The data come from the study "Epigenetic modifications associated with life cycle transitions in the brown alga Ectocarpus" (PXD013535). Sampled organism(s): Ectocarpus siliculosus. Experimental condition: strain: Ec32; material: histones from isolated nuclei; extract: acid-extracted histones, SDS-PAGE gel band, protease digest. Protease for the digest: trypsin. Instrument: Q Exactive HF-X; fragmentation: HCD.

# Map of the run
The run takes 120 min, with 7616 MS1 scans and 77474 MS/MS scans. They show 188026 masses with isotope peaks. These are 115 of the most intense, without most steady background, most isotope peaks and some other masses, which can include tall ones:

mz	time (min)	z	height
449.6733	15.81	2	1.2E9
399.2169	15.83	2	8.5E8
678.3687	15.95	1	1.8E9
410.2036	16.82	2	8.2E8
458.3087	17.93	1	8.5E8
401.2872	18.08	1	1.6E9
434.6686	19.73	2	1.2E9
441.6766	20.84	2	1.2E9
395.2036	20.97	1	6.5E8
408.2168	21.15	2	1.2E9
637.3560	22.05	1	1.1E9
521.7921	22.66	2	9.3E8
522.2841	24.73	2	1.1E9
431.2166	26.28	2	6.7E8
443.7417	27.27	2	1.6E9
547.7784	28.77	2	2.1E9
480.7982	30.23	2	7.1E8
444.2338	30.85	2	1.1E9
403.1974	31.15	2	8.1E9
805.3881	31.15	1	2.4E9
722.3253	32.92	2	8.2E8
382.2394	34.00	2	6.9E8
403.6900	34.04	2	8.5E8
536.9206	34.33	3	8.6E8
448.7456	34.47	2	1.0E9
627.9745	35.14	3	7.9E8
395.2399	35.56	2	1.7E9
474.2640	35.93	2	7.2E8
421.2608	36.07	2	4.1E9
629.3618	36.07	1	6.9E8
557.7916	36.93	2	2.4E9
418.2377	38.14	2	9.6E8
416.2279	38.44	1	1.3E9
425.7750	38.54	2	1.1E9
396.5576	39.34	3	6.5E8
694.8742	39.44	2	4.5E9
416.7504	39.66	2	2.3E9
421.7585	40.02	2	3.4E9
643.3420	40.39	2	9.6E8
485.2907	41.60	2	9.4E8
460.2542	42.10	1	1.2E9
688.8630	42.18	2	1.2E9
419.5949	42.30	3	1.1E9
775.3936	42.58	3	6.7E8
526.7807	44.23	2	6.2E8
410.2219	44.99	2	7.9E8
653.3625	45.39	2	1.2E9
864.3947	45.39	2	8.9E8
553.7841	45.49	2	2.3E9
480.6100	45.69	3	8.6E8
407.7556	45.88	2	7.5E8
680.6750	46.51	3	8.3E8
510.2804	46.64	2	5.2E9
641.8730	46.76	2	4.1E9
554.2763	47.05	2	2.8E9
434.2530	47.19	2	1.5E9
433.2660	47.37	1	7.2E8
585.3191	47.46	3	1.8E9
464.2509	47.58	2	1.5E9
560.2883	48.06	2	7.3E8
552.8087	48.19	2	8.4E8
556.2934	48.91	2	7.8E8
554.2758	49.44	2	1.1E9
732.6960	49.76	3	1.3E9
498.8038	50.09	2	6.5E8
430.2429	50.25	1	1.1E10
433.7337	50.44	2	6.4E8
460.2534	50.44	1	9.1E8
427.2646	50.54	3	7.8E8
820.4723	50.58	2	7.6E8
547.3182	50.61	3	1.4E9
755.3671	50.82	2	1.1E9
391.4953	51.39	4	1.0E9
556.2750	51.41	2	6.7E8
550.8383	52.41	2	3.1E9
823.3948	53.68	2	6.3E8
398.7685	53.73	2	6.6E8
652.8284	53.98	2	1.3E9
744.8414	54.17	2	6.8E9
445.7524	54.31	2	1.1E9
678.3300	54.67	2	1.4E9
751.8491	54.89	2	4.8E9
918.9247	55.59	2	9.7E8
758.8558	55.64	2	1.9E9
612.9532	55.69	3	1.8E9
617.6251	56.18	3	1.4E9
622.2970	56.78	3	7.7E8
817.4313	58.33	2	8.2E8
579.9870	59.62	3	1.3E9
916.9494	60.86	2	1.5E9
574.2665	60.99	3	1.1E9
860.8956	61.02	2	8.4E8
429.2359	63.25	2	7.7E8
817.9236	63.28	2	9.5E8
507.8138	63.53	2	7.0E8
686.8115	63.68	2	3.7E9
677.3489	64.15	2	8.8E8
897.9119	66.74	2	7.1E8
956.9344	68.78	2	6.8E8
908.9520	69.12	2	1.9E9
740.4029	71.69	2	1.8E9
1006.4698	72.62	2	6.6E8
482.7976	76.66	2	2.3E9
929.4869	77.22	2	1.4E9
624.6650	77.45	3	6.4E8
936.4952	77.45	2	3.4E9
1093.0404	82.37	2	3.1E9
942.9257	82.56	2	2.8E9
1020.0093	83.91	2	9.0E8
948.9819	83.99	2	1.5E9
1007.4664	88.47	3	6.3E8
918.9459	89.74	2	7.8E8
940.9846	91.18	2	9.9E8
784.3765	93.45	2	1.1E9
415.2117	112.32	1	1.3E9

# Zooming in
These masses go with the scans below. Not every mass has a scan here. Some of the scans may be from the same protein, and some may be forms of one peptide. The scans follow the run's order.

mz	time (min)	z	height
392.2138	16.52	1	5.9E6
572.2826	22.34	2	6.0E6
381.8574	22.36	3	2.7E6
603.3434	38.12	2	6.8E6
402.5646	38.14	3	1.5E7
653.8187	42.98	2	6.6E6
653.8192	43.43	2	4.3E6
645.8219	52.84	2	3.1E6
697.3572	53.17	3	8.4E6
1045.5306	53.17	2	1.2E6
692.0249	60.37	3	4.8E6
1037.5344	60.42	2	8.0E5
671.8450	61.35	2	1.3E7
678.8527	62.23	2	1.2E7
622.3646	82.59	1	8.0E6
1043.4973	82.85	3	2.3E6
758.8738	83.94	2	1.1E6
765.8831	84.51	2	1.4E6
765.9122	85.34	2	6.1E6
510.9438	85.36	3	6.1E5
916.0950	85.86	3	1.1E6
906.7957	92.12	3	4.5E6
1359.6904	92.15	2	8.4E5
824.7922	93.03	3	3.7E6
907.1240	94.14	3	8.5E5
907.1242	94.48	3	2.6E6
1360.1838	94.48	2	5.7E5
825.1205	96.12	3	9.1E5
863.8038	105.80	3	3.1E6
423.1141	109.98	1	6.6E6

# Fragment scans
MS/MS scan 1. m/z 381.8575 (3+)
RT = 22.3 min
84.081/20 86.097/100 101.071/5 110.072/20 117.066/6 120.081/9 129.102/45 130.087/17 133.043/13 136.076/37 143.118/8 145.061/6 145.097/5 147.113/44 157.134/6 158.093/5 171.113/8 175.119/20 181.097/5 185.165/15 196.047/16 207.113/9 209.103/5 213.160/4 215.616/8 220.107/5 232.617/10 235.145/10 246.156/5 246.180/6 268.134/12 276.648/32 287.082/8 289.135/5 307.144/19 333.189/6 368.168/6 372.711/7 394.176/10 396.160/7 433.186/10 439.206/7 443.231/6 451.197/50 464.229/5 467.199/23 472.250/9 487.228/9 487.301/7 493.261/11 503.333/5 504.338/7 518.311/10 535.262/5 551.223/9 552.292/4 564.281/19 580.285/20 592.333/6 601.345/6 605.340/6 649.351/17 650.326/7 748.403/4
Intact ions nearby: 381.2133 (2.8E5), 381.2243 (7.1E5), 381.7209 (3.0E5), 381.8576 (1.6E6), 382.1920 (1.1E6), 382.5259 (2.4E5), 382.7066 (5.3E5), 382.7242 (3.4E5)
Putative peptide: SGNHALLGSC(cam)K, high
Source protein: N/a (Copine, D7FXN0)
Labelled peaks: 84.081 Imm-K-NH3 | 86.097 Imm-L/I | 110.072 Imm-H | 117.066 a2 | 129.102 y1-H2O | 130.087 y1-NH3 | 133.043 Imm-C(cam) | 143.118 int(LG-CO) | 145.061 b2 | 147.113 y1 | 171.113 int(LG) | 209.103 int(HA) | 289.135 y2-H2O | 307.144 y2 | 368.168 a4 | 394.176 y3 | 396.160 b4 | 433.186 y4-H2O | 439.206 a5 | 443.231 y8(2+) | 451.197 y4 | 467.199 b5 | 552.292 a6 | 564.281 y5 | 580.285 b6 | 748.403 y7

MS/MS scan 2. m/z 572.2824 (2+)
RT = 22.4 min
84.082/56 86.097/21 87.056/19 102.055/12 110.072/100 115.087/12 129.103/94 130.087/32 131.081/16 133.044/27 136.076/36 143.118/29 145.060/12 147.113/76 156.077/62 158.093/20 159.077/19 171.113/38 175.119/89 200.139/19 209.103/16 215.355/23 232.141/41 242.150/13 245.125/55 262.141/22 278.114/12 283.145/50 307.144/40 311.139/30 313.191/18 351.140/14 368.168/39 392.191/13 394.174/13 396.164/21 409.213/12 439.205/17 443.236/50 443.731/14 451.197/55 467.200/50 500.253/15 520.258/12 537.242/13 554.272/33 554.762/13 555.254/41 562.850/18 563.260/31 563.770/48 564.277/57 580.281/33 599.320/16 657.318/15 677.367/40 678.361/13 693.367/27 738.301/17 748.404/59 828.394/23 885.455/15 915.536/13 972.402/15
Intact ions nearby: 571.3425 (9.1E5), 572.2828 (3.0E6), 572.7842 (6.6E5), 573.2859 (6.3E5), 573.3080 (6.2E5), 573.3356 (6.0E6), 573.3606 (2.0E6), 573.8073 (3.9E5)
Same neutral mass as scan 1, at another charge and at about the same time. Shared peaks include that scan's b6, y1, y2, y3, y4, y5, y7 and y8(2+).
Putative peptide: SGNHALLGSC(cam)K, high
Source protein: N/a (Copine, D7FXN0)
Labelled peaks: 84.082 Imm-K-NH3 | 86.097 Imm-L/I | 87.056 Imm-N | 110.072 Imm-H | 129.103 y1-H2O | 130.087 y1-NH3 | 133.044 Imm-C(cam) | 143.118 int(LG-CO) | 145.060 b2 | 147.113 y1 | 171.113 int(LG) | 209.103 int(HA) | 307.144 y2 | 368.168 a4 | 394.174 y3 | 396.164 b4 | 439.205 a5 | 443.236 y8(2+) | 451.197 y4 | 467.200 b5 | 500.253 y9(2+) | 520.258 y10-NH3(2+) | 563.260 b6-NH3 | 563.770 prec-NH3(2+) | 564.277 y5 | 580.281 b6 | 677.367 y6 | 693.367 b7 | 748.404 y7 | 885.455 y8

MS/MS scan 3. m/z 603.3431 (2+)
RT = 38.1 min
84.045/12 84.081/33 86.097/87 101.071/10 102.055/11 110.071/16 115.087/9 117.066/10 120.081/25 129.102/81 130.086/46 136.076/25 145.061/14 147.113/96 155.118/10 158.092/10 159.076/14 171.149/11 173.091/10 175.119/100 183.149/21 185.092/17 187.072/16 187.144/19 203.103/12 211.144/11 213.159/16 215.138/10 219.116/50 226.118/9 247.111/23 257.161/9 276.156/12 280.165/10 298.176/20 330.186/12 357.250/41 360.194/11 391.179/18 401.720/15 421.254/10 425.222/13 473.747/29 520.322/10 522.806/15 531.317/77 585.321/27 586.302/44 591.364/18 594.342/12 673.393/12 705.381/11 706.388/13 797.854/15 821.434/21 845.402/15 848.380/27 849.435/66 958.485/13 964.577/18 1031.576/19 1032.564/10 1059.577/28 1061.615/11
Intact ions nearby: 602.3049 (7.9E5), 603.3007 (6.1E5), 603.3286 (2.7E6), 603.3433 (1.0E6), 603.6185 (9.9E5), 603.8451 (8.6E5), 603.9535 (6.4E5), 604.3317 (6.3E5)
Putative peptide: GSPPRPWAPIK, high
Source protein: N/a (Copine, D7FXN0)
Labelled peaks: 84.081 Imm-K-NH3 | 86.097 Imm-L/I | 117.066 a2 | 129.102 y1-H2O | 130.086 y1-NH3 | 145.061 b2 | 147.113 y1 | 357.250 y3 | 425.222 b8(2+) | 473.747 b9(2+) | 522.806 y9-NH3(2+) | 531.317 y9(2+) | 594.342 prec-H2O(2+) | 705.381 int(PPRPWA) | 849.435 b8 | 964.577 y8 | 1031.576 a10 | 1059.577 b10 | 1061.615 y9

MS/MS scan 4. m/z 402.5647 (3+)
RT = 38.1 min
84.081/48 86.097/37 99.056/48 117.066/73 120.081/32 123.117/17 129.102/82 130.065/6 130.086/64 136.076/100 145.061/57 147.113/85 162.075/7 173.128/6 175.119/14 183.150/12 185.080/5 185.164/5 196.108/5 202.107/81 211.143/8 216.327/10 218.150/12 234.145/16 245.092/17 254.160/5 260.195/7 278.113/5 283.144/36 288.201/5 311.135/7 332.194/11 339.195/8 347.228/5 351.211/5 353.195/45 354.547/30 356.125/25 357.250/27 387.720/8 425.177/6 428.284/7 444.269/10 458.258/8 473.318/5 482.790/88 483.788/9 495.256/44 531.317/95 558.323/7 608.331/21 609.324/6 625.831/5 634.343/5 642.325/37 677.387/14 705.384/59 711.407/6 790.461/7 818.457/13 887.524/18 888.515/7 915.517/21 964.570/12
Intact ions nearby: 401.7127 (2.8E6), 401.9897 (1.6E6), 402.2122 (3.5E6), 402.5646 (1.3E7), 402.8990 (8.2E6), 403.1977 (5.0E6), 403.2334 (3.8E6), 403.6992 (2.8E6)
The same neutral mass as scan 3, at another charge and at about the same time. Recurring here: scan 3's b2, y1, y3, y8 and y9(2+).
Putative peptide: GSPPRPWAPIK, high
Source protein: N/a (Copine, D7FXN0)
Labelled peaks: 84.081 Imm-K-NH3 | 86.097 Imm-L/I | 117.066 a2 | 129.102 y1-H2O | 130.086 y1-NH3 | 145.061 b2 | 147.113 y1 | 260.195 y2 | 351.211 int(PPR) | 354.547 y9(3+) | 357.250 y3 | 428.284 y4 | 482.790 y8(2+) | 531.317 y9(2+) | 608.331 int(PRPWA) | 634.343 int(PPRPW) | 705.384 int(PPRPWA) | 964.570 y8

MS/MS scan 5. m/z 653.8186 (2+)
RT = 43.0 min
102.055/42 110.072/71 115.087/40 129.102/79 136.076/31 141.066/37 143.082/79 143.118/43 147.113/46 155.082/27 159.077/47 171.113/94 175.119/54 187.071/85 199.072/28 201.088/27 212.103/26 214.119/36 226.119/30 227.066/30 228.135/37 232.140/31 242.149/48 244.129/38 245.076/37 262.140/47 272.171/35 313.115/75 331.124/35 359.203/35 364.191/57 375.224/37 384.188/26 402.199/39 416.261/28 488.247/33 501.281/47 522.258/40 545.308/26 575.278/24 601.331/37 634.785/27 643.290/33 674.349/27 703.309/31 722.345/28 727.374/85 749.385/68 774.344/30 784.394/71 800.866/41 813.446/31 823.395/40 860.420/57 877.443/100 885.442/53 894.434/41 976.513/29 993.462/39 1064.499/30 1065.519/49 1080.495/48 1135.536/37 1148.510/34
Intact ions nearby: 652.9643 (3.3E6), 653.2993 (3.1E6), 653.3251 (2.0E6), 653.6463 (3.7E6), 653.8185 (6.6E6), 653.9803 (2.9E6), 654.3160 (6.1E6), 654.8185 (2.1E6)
Putative peptide: ADSGVQNLM(ox)LDK, high
Source protein: N/a (Copine, D7FXN0)
Labelled peaks: 129.102 y1-H2O | 147.113 y1 | 159.077 a2 | 187.071 b2 | 244.129 y2-H2O | 262.140 y2 | 313.115 b4-H2O | 331.124 b4 | 375.224 y3 | 522.258 y4 | 749.385 y6 | 813.446 y7-CH4SO | 860.420 y7-NH3 | 877.443 y7 | 976.513 y8
Likely co-fragmented peptide: EDLSNIHTEEDEEIQR, charge 3, m/z 652.96; its peaks: 175.119 y1 | 245.076 b2 | 416.261 y3 | 545.308 y4 | 674.349 y5 | 1148.510 y9

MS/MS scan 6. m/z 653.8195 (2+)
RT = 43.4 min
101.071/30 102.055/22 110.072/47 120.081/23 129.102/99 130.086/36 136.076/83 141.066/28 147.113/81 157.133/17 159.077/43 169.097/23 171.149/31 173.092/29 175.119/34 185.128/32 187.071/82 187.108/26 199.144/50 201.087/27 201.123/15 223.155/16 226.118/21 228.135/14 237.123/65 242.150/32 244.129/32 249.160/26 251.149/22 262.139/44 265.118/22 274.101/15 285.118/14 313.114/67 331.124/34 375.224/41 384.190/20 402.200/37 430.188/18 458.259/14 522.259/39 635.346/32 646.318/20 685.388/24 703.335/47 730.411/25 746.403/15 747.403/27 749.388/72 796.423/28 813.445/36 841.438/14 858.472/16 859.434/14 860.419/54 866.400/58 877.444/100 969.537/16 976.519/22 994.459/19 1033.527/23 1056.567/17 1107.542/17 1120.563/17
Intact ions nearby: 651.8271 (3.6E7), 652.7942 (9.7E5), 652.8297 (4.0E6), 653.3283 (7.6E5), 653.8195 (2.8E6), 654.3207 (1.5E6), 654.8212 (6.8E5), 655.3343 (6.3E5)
Same precursor as scan 5 and at about the same time. Shared peaks include scan 5's b4, y1, y2, y3, y4, y6, y7 and y8.
Putative peptide: ADSGVQNLM(ox)LDK, high
Source protein: N/a (Copine, D7FXN0)
Labelled peaks: 101.071 Imm-Q | 129.102 y1-H2O | 130.086 y1-NH3 | 147.113 y1 | 159.077 a2 | 187.071 b2 | 228.135 int(VQ) | 244.129 y2-H2O | 262.139 y2 | 274.101 b3 | 313.114 b4-H2O | 331.124 b4 | 375.224 y3 | 402.200 a5 | 430.188 b5 | 458.259 y4-CH4SO | 522.259 y4 | 635.346 y5 | 685.388 y6-CH4SO | 749.388 y6 | 813.445 y7-CH4SO | 859.434 y7-H2O | 860.419 y7-NH3 | 877.444 y7 | 969.537 y9-CH4SO | 976.519 y8 | 1033.527 y9 | 1056.567 y10-CH4SO | 1120.563 y10

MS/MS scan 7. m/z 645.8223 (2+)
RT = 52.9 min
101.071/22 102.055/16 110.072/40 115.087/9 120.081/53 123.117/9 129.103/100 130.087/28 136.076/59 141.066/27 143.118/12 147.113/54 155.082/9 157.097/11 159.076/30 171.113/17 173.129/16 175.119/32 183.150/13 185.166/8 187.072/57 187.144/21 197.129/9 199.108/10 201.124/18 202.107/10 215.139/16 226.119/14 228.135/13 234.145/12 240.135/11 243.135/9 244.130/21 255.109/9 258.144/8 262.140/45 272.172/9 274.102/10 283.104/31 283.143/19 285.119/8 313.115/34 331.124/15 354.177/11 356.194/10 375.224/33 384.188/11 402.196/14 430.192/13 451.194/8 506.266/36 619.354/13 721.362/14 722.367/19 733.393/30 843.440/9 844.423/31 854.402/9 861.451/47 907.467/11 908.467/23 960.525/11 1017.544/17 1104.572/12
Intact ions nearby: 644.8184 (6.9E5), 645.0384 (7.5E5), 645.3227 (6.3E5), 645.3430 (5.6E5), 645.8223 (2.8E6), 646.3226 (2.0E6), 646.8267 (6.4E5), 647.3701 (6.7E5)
Compared with scan 5, this peptide measures about 15.99 Da lighter. The peaks in common include that scan's b2, b4, y1, y2 and y3. Moved by the same mass: that scan's y4 to 506.266, y6 to 733.393, y7 to 861.451, y8 to 960.525.
Putative peptide: ADSGVQNLMLDK, high
Source protein: N/a (Copine, D7FXN0)
Labelled peaks: 101.071 Imm-Q | 129.103 y1-H2O | 130.087 y1-NH3 | 147.113 y1 | 157.097 int(GV) | 159.076 a2 | 187.072 b2 | 228.135 int(VQ) | 244.130 y2-H2O | 262.140 y2 | 274.102 b3 | 313.115 b4-H2O | 331.124 b4 | 356.194 int(QNL) | 375.224 y3 | 402.196 a5 | 430.192 b5 | 506.266 y4 | 619.354 y5 | 733.393 y6 | 843.440 y7-H2O | 844.423 y7-NH3 | 861.451 y7 | 960.525 y8 | 1017.544 y9 | 1104.572 y10

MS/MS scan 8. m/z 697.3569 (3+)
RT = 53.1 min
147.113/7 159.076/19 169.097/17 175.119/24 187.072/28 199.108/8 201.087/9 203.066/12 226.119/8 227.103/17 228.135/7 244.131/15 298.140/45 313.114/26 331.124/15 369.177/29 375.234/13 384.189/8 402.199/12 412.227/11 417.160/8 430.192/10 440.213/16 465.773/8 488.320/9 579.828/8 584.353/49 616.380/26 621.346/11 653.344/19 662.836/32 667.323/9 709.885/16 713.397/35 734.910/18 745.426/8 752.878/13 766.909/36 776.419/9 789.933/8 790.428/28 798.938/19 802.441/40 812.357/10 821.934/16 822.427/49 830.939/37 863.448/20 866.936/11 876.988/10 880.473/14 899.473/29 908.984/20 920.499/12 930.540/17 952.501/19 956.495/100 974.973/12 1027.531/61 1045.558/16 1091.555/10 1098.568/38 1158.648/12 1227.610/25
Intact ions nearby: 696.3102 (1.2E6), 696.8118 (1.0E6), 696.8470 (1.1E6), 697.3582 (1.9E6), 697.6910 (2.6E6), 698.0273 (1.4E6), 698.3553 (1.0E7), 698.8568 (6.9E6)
Against scan 6, this peptide measures about 783.42 Da heavier. Shared peaks include that scan's b2, b4 and b5. Shifted by that mass: that scan's y1 to 930.540 (y9 here), y2 to 1045.558 (y10 here), y3 to 1158.648 (y11 here).
Putative peptide: ADSGVQNLM(ox)LDKGEGAITVR, high
Source protein: N/a (Copine, D7FXN0)
Labelled peaks: 159.076 a2 | 175.119 y1 | 187.072 b2 | 226.119 int(SGV-H2O) | 244.131 int(SGV) | 313.114 b4-H2O | 331.124 b4 | 375.234 y3 | 402.199 a5 | 430.192 b5 | 465.773 y9(2+) | 488.320 y4 | 579.828 y11(2+) | 616.380 y6 | 621.346 y12-CH4SO(2+) | 653.344 y12(2+) | 709.885 y13(2+) | 734.910 y14-CH4SO(2+) | 745.426 y7 | 766.909 y14(2+) | 798.938 y15-CH4SO(2+) | 802.441 y8 | 821.934 y15-H2O(2+) | 822.427 y15-NH3(2+) | 830.939 y15(2+) | 876.988 y17-CH4SO(2+) | 880.473 y16(2+) | 908.984 y17(2+) | 920.499 y18-CH4SO(2+) | 930.540 y9 | 952.501 y18(2+) | 1045.558 y10 | 1158.648 y11
Likely co-fragmented peptide: APEAAGWEPVNVR, charge 2, m/z 698.36; its peaks: 169.097 b2 | 298.140 b3 | 369.177 b4 | 440.213 b5 | 584.353 y5 | 713.397 y6 | 812.357 b8 | 899.473 y7 | 956.495 y8 | 1027.531 y9 | 1098.568 y10 | 1227.610 y11

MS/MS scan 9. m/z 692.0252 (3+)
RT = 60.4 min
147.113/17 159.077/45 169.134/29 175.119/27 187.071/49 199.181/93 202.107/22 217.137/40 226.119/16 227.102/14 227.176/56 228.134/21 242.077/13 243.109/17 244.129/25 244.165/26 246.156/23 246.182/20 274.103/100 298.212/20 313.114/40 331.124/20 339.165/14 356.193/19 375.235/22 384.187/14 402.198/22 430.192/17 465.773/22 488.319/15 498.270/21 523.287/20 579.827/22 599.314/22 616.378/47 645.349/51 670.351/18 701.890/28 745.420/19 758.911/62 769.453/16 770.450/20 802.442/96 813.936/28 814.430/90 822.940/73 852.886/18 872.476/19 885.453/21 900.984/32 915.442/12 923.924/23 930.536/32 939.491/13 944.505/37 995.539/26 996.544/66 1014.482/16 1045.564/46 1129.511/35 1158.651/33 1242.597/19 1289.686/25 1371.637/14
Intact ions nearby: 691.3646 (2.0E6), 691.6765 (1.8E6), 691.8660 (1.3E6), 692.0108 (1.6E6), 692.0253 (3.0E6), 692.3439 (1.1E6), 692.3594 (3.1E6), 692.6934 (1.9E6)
Compared with scan 8, the neutral mass is about 16.00 Da lighter. Recurring here: that scan's y6, y7, y8, y9, y9(2+), y10, y11 and y11(2+). Moved by the same mass, divided by the ion's charge: that scan's y12(2+) to 645.349, y13(2+) to 701.890, y14(2+) to 758.911, y15(2+) to 822.940, y16(2+) to 872.476.
Putative peptide: ADSGVQNLMLDKGEGAITVR, high
Source protein: N/a (Copine, D7FXN0)
Labelled peaks: 159.077 a2 | 175.119 y1 | 187.071 b2 | 228.134 int(VQ) | 243.109 int(QN) | 244.129 int(DK) | 274.103 b3 | 313.114 b4-H2O | 331.124 b4 | 356.193 int(QNL) | 375.235 y3 | 402.198 a5 | 430.192 b5 | 465.773 y9(2+) | 488.319 y4 | 523.287 y10(2+) | 579.827 y11(2+) | 616.378 y6 | 645.349 y12(2+) | 701.890 y13(2+) | 745.420 y7 | 758.911 y14(2+) | 802.442 y8 | 813.936 y15-H2O(2+) | 814.430 y15-NH3(2+) | 822.940 y15(2+) | 872.476 y16(2+) | 900.984 y17(2+) | 930.536 y9 | 944.505 y18(2+) | 1045.564 y10 | 1158.651 y11 | 1289.686 y12

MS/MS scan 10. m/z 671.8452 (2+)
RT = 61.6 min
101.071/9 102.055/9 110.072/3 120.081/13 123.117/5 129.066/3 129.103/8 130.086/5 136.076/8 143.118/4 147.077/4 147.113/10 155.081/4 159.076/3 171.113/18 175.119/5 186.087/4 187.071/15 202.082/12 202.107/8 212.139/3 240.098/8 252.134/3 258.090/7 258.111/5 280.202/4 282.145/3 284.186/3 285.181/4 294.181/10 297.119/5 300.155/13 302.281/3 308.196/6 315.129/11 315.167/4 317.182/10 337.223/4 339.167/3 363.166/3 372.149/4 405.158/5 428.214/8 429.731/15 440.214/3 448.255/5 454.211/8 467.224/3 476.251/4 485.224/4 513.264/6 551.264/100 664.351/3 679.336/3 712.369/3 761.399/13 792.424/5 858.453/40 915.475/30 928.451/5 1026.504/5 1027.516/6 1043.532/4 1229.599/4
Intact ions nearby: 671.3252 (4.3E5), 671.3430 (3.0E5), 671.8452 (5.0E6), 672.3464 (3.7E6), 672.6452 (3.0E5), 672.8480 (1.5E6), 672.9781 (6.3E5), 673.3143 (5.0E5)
Putative peptide: LGEQGPPIPC(cam)FK, high
Source protein: N/a (Copine, D7FXN0)
Labelled peaks: 101.071 Imm-Q | 102.055 Imm-E | 120.081 Imm-F | 129.103 y1-H2O | 130.086 y1-NH3 | 143.118 a2 | 147.113 y1 | 155.081 int(GP) | 159.076 int(GE-CO) | 171.113 b2 | 186.087 int(QG) | 187.071 int(GE) | 252.134 int(GPP) | 258.090 int(PC(cam)) | 282.145 b3-H2O | 294.181 y2 | 297.119 int(GEQ-H2O) | 300.155 b3 | 308.196 int(PPI) | 315.129 int(GEQ) | 372.149 int(GEQG) | 405.158 int(PC(cam)F) | 428.214 b4 | 429.731 y7(2+) | 454.211 y3 | 467.224 b5-H2O | 551.264 y4 | 664.351 y5 | 679.336 b7 | 761.399 y6 | 792.424 b8 | 858.453 y7 | 915.475 y8 | 1026.504 y9-NH3 | 1027.516 y9-NH3 13C | 1043.532 y9 | 1229.599 y11

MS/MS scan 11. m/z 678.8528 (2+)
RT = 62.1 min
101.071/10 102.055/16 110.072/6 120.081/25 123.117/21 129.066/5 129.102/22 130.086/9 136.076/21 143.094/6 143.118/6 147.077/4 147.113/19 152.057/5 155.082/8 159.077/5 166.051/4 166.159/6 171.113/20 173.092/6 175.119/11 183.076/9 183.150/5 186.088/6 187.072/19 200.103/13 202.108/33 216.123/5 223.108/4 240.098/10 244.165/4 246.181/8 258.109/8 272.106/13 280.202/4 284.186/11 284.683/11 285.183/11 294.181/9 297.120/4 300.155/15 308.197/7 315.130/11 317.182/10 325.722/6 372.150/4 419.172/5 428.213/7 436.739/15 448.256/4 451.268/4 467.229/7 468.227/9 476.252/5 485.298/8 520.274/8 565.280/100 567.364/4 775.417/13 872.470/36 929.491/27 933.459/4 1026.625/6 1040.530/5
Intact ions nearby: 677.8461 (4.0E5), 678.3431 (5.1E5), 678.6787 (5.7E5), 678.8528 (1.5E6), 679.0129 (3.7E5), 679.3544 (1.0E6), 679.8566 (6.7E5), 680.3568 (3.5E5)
Compared with scan 10, the neutral mass is about 14.02 Da heavier. Shared peaks include scan 10's b2, b3, b4, y1 and y2. Moved by the same mass, divided by the ion's charge: scan 10's y3 to 468.227, y4 to 565.280, y6 to 775.417, y7 to 872.470, y7(2+) to 436.739.
Putative peptide: LGEQGPPIPC(pam)FK, fairly high
Source protein: N/a (Copine, D7FXN0)
Labelled peaks: 101.071 Imm-Q | 102.055 Imm-E | 120.081 Imm-F | 129.102 y1-H2O | 130.086 y1-NH3 | 143.118 a2 | 147.113 y1 | 155.082 int(GP) | 159.077 int(GE-CO) | 171.113 b2 | 186.088 int(QG) | 187.072 int(GE) | 240.098 int(EQ-H2O) | 258.109 int(EQ) | 272.106 int(PC(pam)) | 294.181 y2 | 297.120 int(GEQ-H2O) | 300.155 b3 | 308.197 int(PPI) | 315.130 int(GEQ) | 372.150 int(GEQG) | 419.172 int(PC(pam)F) | 428.213 b4 | 436.739 y7(2+) | 467.229 b5-H2O | 468.227 y3 | 565.280 y4 | 775.417 y6 | 872.470 y7 | 929.491 y8 | 1040.530 y9-NH3

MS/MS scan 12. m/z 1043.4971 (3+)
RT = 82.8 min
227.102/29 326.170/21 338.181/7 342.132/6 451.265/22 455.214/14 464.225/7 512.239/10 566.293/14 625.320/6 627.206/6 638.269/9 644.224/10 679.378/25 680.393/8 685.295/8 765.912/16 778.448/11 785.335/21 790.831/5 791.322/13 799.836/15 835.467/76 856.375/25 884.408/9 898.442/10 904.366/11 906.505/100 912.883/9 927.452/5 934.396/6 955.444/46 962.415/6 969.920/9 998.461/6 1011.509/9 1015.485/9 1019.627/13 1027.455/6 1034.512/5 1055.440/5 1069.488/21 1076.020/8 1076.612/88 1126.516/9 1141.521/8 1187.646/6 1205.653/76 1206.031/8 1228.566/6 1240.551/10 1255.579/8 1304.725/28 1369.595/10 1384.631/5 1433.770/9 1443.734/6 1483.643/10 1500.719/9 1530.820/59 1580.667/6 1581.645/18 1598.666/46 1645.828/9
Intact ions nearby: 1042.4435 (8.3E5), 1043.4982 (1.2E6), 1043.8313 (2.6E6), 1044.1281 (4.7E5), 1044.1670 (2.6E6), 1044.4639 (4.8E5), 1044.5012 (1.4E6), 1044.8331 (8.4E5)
Putative peptide: APASHC(pam)FAVNGNENDPEVEGIAGVLDLYR, fairly high
Source protein: N/a (Copine, D7FXN0)
Labelled peaks: 227.102 int(PE) | 326.170 int(PEV) | 338.181 y2 | 342.132 int(DPE) | 451.265 y3 | 455.214 int(PEVE) | 464.225 b5 | 512.239 int(PEVEG) | 566.293 y4 | 625.320 int(PEVEGI) | 638.269 b6 | 679.378 y5 | 685.295 b13(2+) | 765.912 y14(2+) | 778.448 y6 | 785.335 b7 | 790.831 b15-H2O(2+) | 791.322 b15-NH3(2+) | 799.836 b15(2+) | 835.467 y7 | 856.375 b8 | 904.366 b17-NH3(2+) | 906.505 y8 | 912.883 b17(2+) | 927.452 a9 | 955.444 b9 | 962.415 b18(2+) | 1055.440 b20(2+) | 1069.488 b10 | 1076.612 y10 | 1126.516 b11 | 1187.646 y11-H2O | 1205.653 y11 | 1240.551 b12 | 1304.725 y12 | 1369.595 b13 | 1433.770 y13 | 1483.643 b14 | 1530.820 y14 | 1580.667 b15-H2O | 1581.645 b15-NH3 | 1598.666 b15 | 1645.828 y15

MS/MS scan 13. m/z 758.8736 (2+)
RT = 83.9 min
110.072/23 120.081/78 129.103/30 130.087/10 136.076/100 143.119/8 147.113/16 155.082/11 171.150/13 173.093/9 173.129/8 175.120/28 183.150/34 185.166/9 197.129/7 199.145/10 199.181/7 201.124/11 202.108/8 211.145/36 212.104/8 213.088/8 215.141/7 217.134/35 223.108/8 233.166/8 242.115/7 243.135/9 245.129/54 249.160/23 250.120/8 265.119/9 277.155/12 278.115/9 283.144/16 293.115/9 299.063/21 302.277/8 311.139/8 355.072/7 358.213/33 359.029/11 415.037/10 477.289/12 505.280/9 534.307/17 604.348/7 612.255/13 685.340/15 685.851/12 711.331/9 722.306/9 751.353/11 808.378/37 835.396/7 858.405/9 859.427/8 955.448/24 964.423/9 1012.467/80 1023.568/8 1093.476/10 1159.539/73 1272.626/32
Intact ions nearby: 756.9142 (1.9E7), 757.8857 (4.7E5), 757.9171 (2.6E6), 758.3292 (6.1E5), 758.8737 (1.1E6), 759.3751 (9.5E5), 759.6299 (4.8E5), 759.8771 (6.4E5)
Putative peptide: FPLFGFGGC(cam)PVYR, high
Source protein: N/a (Copine, D7FXN0)
Labelled peaks: 120.081 Imm-F | 136.076 Imm-Y | 175.120 y1 | 183.150 int(PL-CO) | 197.129 int(PV) | 211.145 int(PL) | 217.134 a2 | 245.129 b2 | 358.213 b3 | 477.289 a4 | 505.280 b4 | 534.307 y4 | 685.340 y12(2+) | 751.353 y6 | 808.378 y7 | 955.448 y8 | 1012.467 y9 | 1159.539 y10 | 1272.626 y11

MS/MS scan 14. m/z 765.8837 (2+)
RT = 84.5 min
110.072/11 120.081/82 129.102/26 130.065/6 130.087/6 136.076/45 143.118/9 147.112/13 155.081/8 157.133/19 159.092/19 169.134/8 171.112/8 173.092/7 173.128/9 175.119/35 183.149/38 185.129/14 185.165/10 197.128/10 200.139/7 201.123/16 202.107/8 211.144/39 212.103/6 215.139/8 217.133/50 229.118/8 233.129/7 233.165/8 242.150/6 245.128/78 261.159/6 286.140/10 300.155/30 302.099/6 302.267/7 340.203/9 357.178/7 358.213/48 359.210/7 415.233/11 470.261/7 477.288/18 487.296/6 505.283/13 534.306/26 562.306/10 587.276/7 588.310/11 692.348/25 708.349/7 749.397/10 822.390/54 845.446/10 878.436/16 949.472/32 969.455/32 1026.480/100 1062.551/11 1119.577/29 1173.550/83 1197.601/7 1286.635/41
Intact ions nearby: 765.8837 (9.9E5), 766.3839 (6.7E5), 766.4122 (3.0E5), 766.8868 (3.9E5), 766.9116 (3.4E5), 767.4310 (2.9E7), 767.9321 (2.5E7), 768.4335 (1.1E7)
Relative to scan 13, the neutral mass is about 14.02 Da heavier. Recurring here: scan 13's b2, b3, b4, y1 and y4. Moved by the same mass: that scan's y7 to 822.390, y8 to 969.455, y9 to 1026.480, y10 to 1173.550, y11 to 1286.635.
Putative peptide: FPLFGFGGC(pam)PVYR, fairly high
Source protein: N/a (Copine, D7FXN0)
Labelled peaks: 120.081 Imm-F | 136.076 Imm-Y | 169.134 int(PV-CO) | 175.119 y1 | 183.149 int(PL-CO) | 197.128 int(PV) | 211.144 int(PL) | 217.133 a2 | 233.165 int(LF-CO) | 245.128 b2 | 261.159 int(LF) | 340.203 b3-H2O | 358.213 b3 | 415.233 int(PLFG) | 477.288 a4 | 505.283 b4 | 534.306 y4 | 562.306 b5 | 587.276 y10(2+) | 692.348 y12(2+) | 708.349 y5 | 822.390 y7 | 969.455 y8 | 1026.480 y9 | 1173.550 y10 | 1286.635 y11

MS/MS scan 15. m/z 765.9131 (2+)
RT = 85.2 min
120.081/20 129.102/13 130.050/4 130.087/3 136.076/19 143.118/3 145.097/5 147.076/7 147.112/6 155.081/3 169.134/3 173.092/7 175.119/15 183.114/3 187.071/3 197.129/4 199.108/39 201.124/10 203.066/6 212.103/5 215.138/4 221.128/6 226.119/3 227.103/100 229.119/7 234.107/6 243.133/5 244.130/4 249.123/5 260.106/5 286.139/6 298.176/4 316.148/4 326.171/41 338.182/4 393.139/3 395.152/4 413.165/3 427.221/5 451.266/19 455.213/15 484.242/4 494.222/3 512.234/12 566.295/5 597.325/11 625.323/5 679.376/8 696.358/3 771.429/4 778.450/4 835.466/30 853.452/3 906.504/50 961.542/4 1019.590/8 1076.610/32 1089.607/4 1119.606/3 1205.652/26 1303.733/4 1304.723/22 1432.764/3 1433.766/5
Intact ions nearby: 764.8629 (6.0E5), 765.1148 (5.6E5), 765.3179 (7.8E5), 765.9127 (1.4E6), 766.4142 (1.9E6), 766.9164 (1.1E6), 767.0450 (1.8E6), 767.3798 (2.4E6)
Relative to scan 12, the neutral mass is about 1597.66 Da lighter. Shared peaks include that scan's y5, y6, y7, y8, y10, y11, y12 and y13.
Putative peptide: PEVEGIAGVLDLYR, high
Source protein: N/a (Copine, D7FXN0)
Labelled peaks: 136.076 Imm-Y | 175.119 y1 | 187.071 int(EG) | 199.108 a2 | 201.124 int(EV-CO) | 227.103 b2 | 229.119 int(EV) | 286.139 int(VEG) | 298.176 a3 | 326.171 b3 | 338.182 y2 | 427.221 a4 | 451.266 y3 | 455.213 b4 | 484.242 a5 | 494.222 b5-H2O | 512.234 b5 | 566.295 y4 | 597.325 a6 | 625.323 b6 | 679.376 y5 | 696.358 b7 | 778.450 y6 | 835.466 y7 | 906.504 y8 | 1019.590 y9 | 1076.610 y10 | 1205.652 y11 | 1304.723 y12 | 1433.766 y13

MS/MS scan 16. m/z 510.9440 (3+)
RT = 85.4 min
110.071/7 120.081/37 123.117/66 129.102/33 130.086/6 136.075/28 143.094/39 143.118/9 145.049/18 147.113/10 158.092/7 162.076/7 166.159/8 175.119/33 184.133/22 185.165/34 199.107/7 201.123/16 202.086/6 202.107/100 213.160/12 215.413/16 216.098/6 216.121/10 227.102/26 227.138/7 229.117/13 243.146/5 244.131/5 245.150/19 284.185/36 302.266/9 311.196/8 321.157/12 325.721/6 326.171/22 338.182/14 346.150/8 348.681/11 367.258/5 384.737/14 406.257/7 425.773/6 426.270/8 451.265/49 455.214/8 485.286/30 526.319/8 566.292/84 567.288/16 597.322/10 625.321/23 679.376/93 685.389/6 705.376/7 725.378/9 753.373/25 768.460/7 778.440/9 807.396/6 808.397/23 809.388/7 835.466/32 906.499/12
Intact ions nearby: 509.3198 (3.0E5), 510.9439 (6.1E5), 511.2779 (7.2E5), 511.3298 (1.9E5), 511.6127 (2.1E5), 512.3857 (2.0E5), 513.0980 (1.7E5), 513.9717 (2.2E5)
Same neutral mass as scan 15, in a different charge state and at about the same time. The peaks in common include that scan's y1, y2, y3, y4, y5, y6, y7 and y8.
Putative peptide: PEVEGIAGVLDLYR, high
Source protein: N/a (Copine, D7FXN0)
Labelled peaks: 136.075 Imm-Y | 158.092 y1-NH3 | 175.119 y1 | 199.107 a2 | 227.102 b2 | 321.157 y2-NH3 | 326.171 b3 | 338.182 y2 | 451.265 y3 | 455.214 b4 | 566.292 y4 | 597.322 a6 | 625.321 b6 | 679.376 y5 | 725.378 a8 | 753.373 b8 | 778.440 y6 | 835.466 y7 | 906.499 y8

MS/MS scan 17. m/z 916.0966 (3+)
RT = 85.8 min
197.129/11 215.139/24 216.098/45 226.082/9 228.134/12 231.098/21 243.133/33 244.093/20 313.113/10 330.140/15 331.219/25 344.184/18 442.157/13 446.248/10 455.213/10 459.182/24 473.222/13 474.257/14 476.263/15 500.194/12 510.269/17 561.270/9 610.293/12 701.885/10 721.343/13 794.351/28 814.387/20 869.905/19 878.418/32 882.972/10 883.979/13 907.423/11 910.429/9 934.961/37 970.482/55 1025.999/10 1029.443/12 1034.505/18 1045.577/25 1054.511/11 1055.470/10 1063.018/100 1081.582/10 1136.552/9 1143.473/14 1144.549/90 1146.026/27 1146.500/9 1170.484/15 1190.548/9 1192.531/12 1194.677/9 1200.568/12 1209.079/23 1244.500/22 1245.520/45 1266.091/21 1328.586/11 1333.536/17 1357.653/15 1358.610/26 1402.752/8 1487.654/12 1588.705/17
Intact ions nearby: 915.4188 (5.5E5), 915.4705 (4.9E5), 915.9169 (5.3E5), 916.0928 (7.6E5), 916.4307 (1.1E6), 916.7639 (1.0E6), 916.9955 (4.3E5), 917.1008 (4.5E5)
Putative peptide: TNNEYGQAIQSVGGVLEYFDDDRR, high
Source protein: N/a (Copine, D7FXN0)
Labelled peaks: 215.139 int(LE-CO) | 216.098 b2 | 226.082 int(NE-H2O) | 243.133 int(LE) | 244.093 int(NE) | 313.113 b3-NH3 | 330.140 b3 | 331.219 y2 | 442.157 b4-NH3 | 446.248 y3 | 459.182 b4 | 561.270 y4 | 721.343 y12(2+) | 814.387 y14(2+) | 869.905 y15-NH3(2+) | 878.418 y15(2+) | 910.429 prec-NH3(3+) | 934.961 y16(2+) | 970.482 y17(2+) | 1025.999 y18-NH3(2+) | 1034.505 y18(2+) | 1054.511 y19-NH3(2+) | 1063.018 y19(2+) | 1144.549 y20(2+) | 1200.568 y21-NH3(2+) | 1209.079 y21(2+) | 1266.091 y22(2+)

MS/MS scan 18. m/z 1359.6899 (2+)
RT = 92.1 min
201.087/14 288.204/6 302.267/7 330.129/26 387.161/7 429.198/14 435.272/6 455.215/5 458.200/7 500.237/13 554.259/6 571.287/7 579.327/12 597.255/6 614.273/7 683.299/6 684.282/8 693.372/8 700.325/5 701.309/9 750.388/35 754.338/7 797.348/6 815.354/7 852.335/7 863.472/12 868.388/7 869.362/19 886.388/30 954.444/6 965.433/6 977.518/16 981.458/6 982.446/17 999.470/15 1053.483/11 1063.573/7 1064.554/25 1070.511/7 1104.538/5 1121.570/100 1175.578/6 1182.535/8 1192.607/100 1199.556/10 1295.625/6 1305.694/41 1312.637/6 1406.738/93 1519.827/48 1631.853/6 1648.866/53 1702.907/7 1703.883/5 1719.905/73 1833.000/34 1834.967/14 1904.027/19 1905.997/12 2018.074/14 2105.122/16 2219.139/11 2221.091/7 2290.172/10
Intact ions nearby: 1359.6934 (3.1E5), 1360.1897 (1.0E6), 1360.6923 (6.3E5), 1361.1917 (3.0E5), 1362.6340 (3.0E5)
Putative peptide: AEEVANSNALAEITLAGSNLGNGSFLR, high
Source protein: N/a (Copine, D7FXN0)
Labelled peaks: 201.087 b2 | 288.204 y2 | 330.129 b3 | 387.161 int(ANSN) | 429.198 b4 | 435.272 y3 | 500.237 b5 | 579.327 y5 | 597.255 b6-NH3 | 614.273 b6 | 683.299 b7-H2O | 684.282 b7-NH3 | 693.372 y6 | 701.309 b7 | 750.388 y7 | 797.348 b8-H2O | 815.354 b8 | 863.472 y8 | 868.388 b9-H2O | 869.362 b9-NH3 | 886.388 b9 | 977.518 y9 | 981.458 b10-H2O | 982.446 b10-NH3 | 999.470 b10 | 1053.483 b11-NH3 | 1064.554 y10 | 1070.511 b11 | 1104.538 y11-NH3 | 1121.570 y11 | 1175.578 y12-NH3 | 1182.535 b12-NH3 | 1192.607 y12 | 1199.556 b12 | 1295.625 b13-NH3 | 1305.694 y13 | 1312.637 b13 | 1406.738 y14 | 1519.827 y15 | 1631.853 y16-NH3 | 1648.866 y16 | 1719.905 y17 | 1833.000 y18 | 1904.027 y19 | 2018.074 y20 | 2105.122 y21 | 2219.139 y22 | 2290.172 y23

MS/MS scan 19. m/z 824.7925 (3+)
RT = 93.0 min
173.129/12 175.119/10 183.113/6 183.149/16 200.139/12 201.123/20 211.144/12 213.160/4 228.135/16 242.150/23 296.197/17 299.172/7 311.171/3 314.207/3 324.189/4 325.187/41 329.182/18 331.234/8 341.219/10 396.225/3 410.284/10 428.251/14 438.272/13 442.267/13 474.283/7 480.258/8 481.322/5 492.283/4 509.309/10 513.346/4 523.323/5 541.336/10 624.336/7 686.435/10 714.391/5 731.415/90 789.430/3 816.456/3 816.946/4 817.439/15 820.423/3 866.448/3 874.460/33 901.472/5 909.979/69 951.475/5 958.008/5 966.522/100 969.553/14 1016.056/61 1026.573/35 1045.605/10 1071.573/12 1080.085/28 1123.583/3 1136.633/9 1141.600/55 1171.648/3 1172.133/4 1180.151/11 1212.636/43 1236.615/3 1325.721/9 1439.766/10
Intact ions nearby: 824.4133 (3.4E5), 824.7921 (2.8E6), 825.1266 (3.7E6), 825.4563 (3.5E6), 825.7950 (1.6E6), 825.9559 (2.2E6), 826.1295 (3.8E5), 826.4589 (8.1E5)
Putative peptide: ISLQVLANGDPYRPLLIEAFSR, high
Source protein: N/a (Copine, D7FXN0)
Labelled peaks: 173.129 a2 | 175.119 y1 | 183.113 b2-H2O | 183.149 int(PL-CO) | 200.139 int(QV-CO) | 201.123 b2 | 211.144 int(PL) | 213.160 int(VL) | 228.135 int(QV) | 242.150 int(LQ) | 296.197 b3-H2O | 299.172 int(LAN) | 311.171 int(SLQ-H2O) | 314.207 b3 | 329.182 int(SLQ) | 341.219 int(LQV) | 428.251 int(SLQV) | 442.267 b4 | 480.258 y4 | 523.323 b5-H2O | 541.336 b5 | 714.391 b13(2+) | 731.415 y12(2+) | 817.439 y14(2+) | 874.460 y15(2+) | 901.472 y16-NH3(2+) | 909.979 y16(2+) | 958.008 y17-NH3(2+) | 966.522 y17(2+) | 1016.056 y18(2+) | 1045.605 y9 | 1071.573 y19-NH3(2+) | 1080.085 y19(2+) | 1136.633 y20(2+) | 1180.151 y21(2+)

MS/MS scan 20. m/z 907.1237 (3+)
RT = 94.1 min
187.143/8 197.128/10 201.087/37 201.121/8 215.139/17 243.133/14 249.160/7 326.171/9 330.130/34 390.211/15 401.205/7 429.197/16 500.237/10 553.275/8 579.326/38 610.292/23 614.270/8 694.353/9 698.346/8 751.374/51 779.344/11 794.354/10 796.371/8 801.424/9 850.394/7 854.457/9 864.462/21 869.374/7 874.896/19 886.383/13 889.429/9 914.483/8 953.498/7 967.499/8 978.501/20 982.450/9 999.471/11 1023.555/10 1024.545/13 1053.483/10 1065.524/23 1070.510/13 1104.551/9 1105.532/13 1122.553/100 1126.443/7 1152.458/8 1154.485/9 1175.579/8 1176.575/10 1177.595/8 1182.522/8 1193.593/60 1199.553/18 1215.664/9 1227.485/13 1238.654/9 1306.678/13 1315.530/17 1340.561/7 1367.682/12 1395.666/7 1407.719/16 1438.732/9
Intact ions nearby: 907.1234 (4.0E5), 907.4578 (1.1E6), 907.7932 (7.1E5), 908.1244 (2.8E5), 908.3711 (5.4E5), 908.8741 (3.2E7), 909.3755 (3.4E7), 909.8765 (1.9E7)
Against scan 18, this peptide measures about 0.98 Da heavier. The peaks in common include that scan's b3, b4, b5, b9, b10, b11, b12 and y5. Moved by the same mass: scan 18's y6 to 694.353, y7 to 751.374, y8 to 864.462, y9 to 978.501, y10 to 1065.524.
Putative peptide: AEEVANSNALAEITLAGSNLGN(deam)GSFLR, high
Source protein: N/a (Copine, D7FXN0)
Labelled peaks: 187.143 int(IT-CO) | 197.128 int(IT-H2O) | 201.087 b2 | 215.139 int(IT) | 243.133 int(EI) | 330.130 b3 | 401.205 a4 | 429.197 b4 | 500.237 b5 | 579.326 y5 | 694.353 y6 | 751.374 y7 | 864.462 y8 | 886.383 b9 | 978.501 y9 | 982.450 b10-NH3 | 999.471 b10 | 1053.483 b11-NH3 | 1065.524 y10 | 1070.510 b11 | 1104.551 y11-H2O | 1105.532 y11-NH3 | 1122.553 y11 | 1175.579 y12-H2O | 1176.575 y12-NH3 | 1182.522 b12-NH3 | 1193.593 y12 | 1199.553 b12 | 1306.678 y13 | 1395.666 b14-H2O | 1407.719 y14

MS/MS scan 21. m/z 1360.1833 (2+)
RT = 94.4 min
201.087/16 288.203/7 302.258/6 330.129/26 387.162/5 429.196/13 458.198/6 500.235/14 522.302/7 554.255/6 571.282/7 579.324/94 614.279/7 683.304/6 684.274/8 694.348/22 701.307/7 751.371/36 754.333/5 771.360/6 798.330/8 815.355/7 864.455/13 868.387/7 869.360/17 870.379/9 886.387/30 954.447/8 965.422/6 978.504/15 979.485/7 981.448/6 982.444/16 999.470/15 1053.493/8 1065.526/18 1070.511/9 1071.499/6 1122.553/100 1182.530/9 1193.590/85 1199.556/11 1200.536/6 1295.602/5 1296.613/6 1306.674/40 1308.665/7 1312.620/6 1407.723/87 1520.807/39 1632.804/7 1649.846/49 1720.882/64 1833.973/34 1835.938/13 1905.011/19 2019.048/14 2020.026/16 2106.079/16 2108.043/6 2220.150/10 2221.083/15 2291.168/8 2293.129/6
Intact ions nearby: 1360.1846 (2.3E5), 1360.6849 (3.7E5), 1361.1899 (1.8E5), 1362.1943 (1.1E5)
Same neutral mass as scan 20, in a different charge state and at about the same time. The peaks in common include that scan's y7, y8, y9, y10, y11, y12, y13 and y14.
Putative peptide: AEEVANSNALAEITLAGSNLGN(deam)GSFLR, high
Source protein: N/a (Copine, D7FXN0)
Labelled peaks: 201.087 b2 | 288.203 y2 | 330.129 b3 | 387.162 int(ANSN) | 429.196 b4 | 500.235 b5 | 522.302 y4 | 579.324 y5 | 614.279 b6 | 683.304 b7-H2O | 684.274 b7-NH3 | 694.348 y6 | 701.307 b7 | 751.371 y7 | 798.330 b8-NH3 | 815.355 b8 | 864.455 y8 | 868.387 b9-H2O | 869.360 b9-NH3 | 886.387 b9 | 978.504 y9 | 982.444 b10-NH3 | 999.470 b10 | 1053.493 b11-NH3 | 1065.526 y10 | 1070.511 b11 | 1122.553 y11 | 1182.530 b12-NH3 | 1193.590 y12 | 1199.556 b12 | 1295.602 b13-NH3 | 1296.613 b13-NH3 13C | 1306.674 y13 | 1407.723 y14 | 1520.807 y15 | 1632.804 y16-NH3 | 1649.846 y16 | 1720.882 y17 | 1833.973 y18 | 1905.011 y19 | 2019.048 y20 | 2106.079 y21 | 2291.168 y23

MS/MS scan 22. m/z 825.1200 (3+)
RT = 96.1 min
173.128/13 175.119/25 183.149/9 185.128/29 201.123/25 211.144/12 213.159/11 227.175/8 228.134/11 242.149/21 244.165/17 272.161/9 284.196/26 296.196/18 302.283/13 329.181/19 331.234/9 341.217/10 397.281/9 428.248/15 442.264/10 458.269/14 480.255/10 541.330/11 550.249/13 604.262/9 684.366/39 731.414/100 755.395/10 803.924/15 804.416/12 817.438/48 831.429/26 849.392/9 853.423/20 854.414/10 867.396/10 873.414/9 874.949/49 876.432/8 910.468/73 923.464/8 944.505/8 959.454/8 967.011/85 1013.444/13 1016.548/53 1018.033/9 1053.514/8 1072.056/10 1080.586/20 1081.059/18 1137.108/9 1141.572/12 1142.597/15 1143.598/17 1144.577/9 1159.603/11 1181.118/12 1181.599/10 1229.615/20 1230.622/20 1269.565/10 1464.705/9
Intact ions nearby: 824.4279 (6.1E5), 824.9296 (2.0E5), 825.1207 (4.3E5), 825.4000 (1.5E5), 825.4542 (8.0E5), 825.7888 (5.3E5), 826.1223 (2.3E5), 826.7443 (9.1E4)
Compared with scan 19, this peptide measures about 0.98 Da heavier. The peaks in common include that scan's b2, b4, b5, y1, y4, y12(2+) and y14(2+). Shifted by that mass, divided by the ion's charge: that scan's y15(2+) to 874.949, y16(2+) to 910.468, y17(2+) to 967.011, y18(2+) to 1016.548, y20(2+) to 1137.108.
Putative peptide: ISLQVLAN(deam)GDPYRPLLIEAFSR, fairly high
Source protein: N/a (Copine, D7FXN0)
Labelled peaks: 173.128 a2 | 175.119 y1 | 183.149 int(PL-CO) | 185.128 int(LA) | 201.123 b2 | 211.144 int(PL) | 213.159 int(VL) | 227.175 int(LL) | 228.134 int(QV) | 242.149 int(LQ) | 284.196 int(VLA) | 296.196 b3-H2O | 329.181 int(SLQ) | 341.217 int(LQV) | 428.248 int(SLQV) | 442.264 b4 | 480.255 y4 | 541.330 b5 | 731.414 y12(2+) | 817.438 y14(2+) | 874.949 y15(2+) | 910.468 y16(2+) | 967.011 y17(2+) | 1016.548 y18(2+) | 1072.056 y19-NH3(2+) | 1137.108 y20(2+)

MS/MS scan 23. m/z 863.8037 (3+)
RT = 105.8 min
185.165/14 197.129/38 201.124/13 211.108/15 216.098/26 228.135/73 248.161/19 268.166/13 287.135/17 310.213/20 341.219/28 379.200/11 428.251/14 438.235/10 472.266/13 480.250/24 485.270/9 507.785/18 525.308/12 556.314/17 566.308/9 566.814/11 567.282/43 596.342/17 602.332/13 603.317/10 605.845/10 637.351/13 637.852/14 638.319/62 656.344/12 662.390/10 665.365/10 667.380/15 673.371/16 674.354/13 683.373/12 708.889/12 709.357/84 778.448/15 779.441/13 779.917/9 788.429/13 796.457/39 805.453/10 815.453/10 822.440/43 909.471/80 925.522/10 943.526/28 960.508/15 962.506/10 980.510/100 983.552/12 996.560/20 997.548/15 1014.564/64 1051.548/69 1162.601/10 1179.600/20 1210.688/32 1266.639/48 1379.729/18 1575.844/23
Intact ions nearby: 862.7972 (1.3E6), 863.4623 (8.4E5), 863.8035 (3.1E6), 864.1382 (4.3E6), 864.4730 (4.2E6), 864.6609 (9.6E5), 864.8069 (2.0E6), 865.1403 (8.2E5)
Putative peptide: VQLSGPTLFAPVISQAASLAASTMTK, high
Source protein: N/a (Copine, D7FXN0)
Labelled peaks: 197.129 int(PV) | 201.124 int(LS) | 211.108 b2-NH3 | 216.098 int(SQ) | 228.135 b2 | 248.161 y2 | 268.166 int(APV) | 287.135 int(SQA) | 310.213 int(PVI) | 341.219 b3 | 379.200 y3 | 428.251 b4 | 480.250 y4 | 485.270 b5 | 525.308 int(PVISQ) | 567.282 y5 | 596.342 int(PVISQA) | 638.319 y6 | 665.365 b7-H2O | 683.373 b7 | 709.357 y7 | 778.448 b8-H2O | 779.917 y16-NH3(2+) | 788.429 y16(2+) | 796.457 b8 | 822.440 y8 | 909.471 y9 | 925.522 b9-H2O | 943.526 b9 | 962.506 y10-H2O | 980.510 y10 | 996.560 b10-H2O | 1014.564 b10 | 1051.548 y11 | 1179.600 y12 | 1210.688 b12 | 1266.639 y13 | 1379.729 y14 | 1575.844 y16

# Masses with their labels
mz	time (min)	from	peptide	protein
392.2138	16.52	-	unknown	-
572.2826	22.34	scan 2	SGNHALLGSC(cam)K	Copine
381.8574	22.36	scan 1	SGNHALLGSC(cam)K	Copine
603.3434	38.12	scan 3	GSPPRPWAPIK	Copine
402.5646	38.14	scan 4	GSPPRPWAPIK	Copine
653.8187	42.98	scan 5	ADSGVQNLM(ox)LDK	Copine
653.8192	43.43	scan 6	ADSGVQNLM(ox)LDK	Copine
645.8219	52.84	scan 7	ADSGVQNLMLDK	Copine
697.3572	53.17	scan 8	ADSGVQNLM(ox)LDKGEGAITVR	Copine
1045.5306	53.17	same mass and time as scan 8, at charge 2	ADSGVQNLM(ox)LDKGEGAITVR	Copine
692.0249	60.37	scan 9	ADSGVQNLMLDKGEGAITVR	Copine
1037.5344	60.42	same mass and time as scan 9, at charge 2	ADSGVQNLMLDKGEGAITVR	Copine
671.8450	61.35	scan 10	LGEQGPPIPC(cam)FK	Copine
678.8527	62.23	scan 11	LGEQGPPIPC(pam)FK	Copine
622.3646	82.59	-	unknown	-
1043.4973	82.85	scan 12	APASHC(pam)FAVNGNENDPEVEGIAGVLDLYR	Copine
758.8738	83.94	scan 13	FPLFGFGGC(cam)PVYR	Copine
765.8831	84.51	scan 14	FPLFGFGGC(pam)PVYR	Copine
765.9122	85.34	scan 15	PEVEGIAGVLDLYR	Copine
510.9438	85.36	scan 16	PEVEGIAGVLDLYR	Copine
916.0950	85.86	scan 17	TNNEYGQAIQSVGGVLEYFDDDRR	Copine
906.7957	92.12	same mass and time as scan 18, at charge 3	AEEVANSNALAEITLAGSNLGNGSFLR	Copine
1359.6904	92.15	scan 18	AEEVANSNALAEITLAGSNLGNGSFLR	Copine
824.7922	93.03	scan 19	ISLQVLANGDPYRPLLIEAFSR	Copine
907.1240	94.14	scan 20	AEEVANSNALAEITLAGSNLGN(deam)GSFLR	Copine
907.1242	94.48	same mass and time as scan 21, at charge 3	AEEVANSNALAEITLAGSNLGN(deam)GSFLR	Copine
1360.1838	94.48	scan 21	AEEVANSNALAEITLAGSNLGN(deam)GSFLR	Copine
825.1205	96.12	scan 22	ISLQVLAN(deam)GDPYRPLLIEAFSR	Copine
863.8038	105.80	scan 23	VQLSGPTLFAPVISQAASLAASTMTK	Copine
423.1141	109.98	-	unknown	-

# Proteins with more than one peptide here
- Scans 1, 2, 3, 4, 5, 6, 7, 8, 9, 10, 11, 12, 13, 14, 15, 16, 17, 18, 19, 20, 21, 22 and 23: 12 peptides of N/a (Copine, D7FXN0). These scans cover residues 153-179, 183-194, 200-232, 235-245, 255-274, 324-389 and 395-420 of its 630 residues.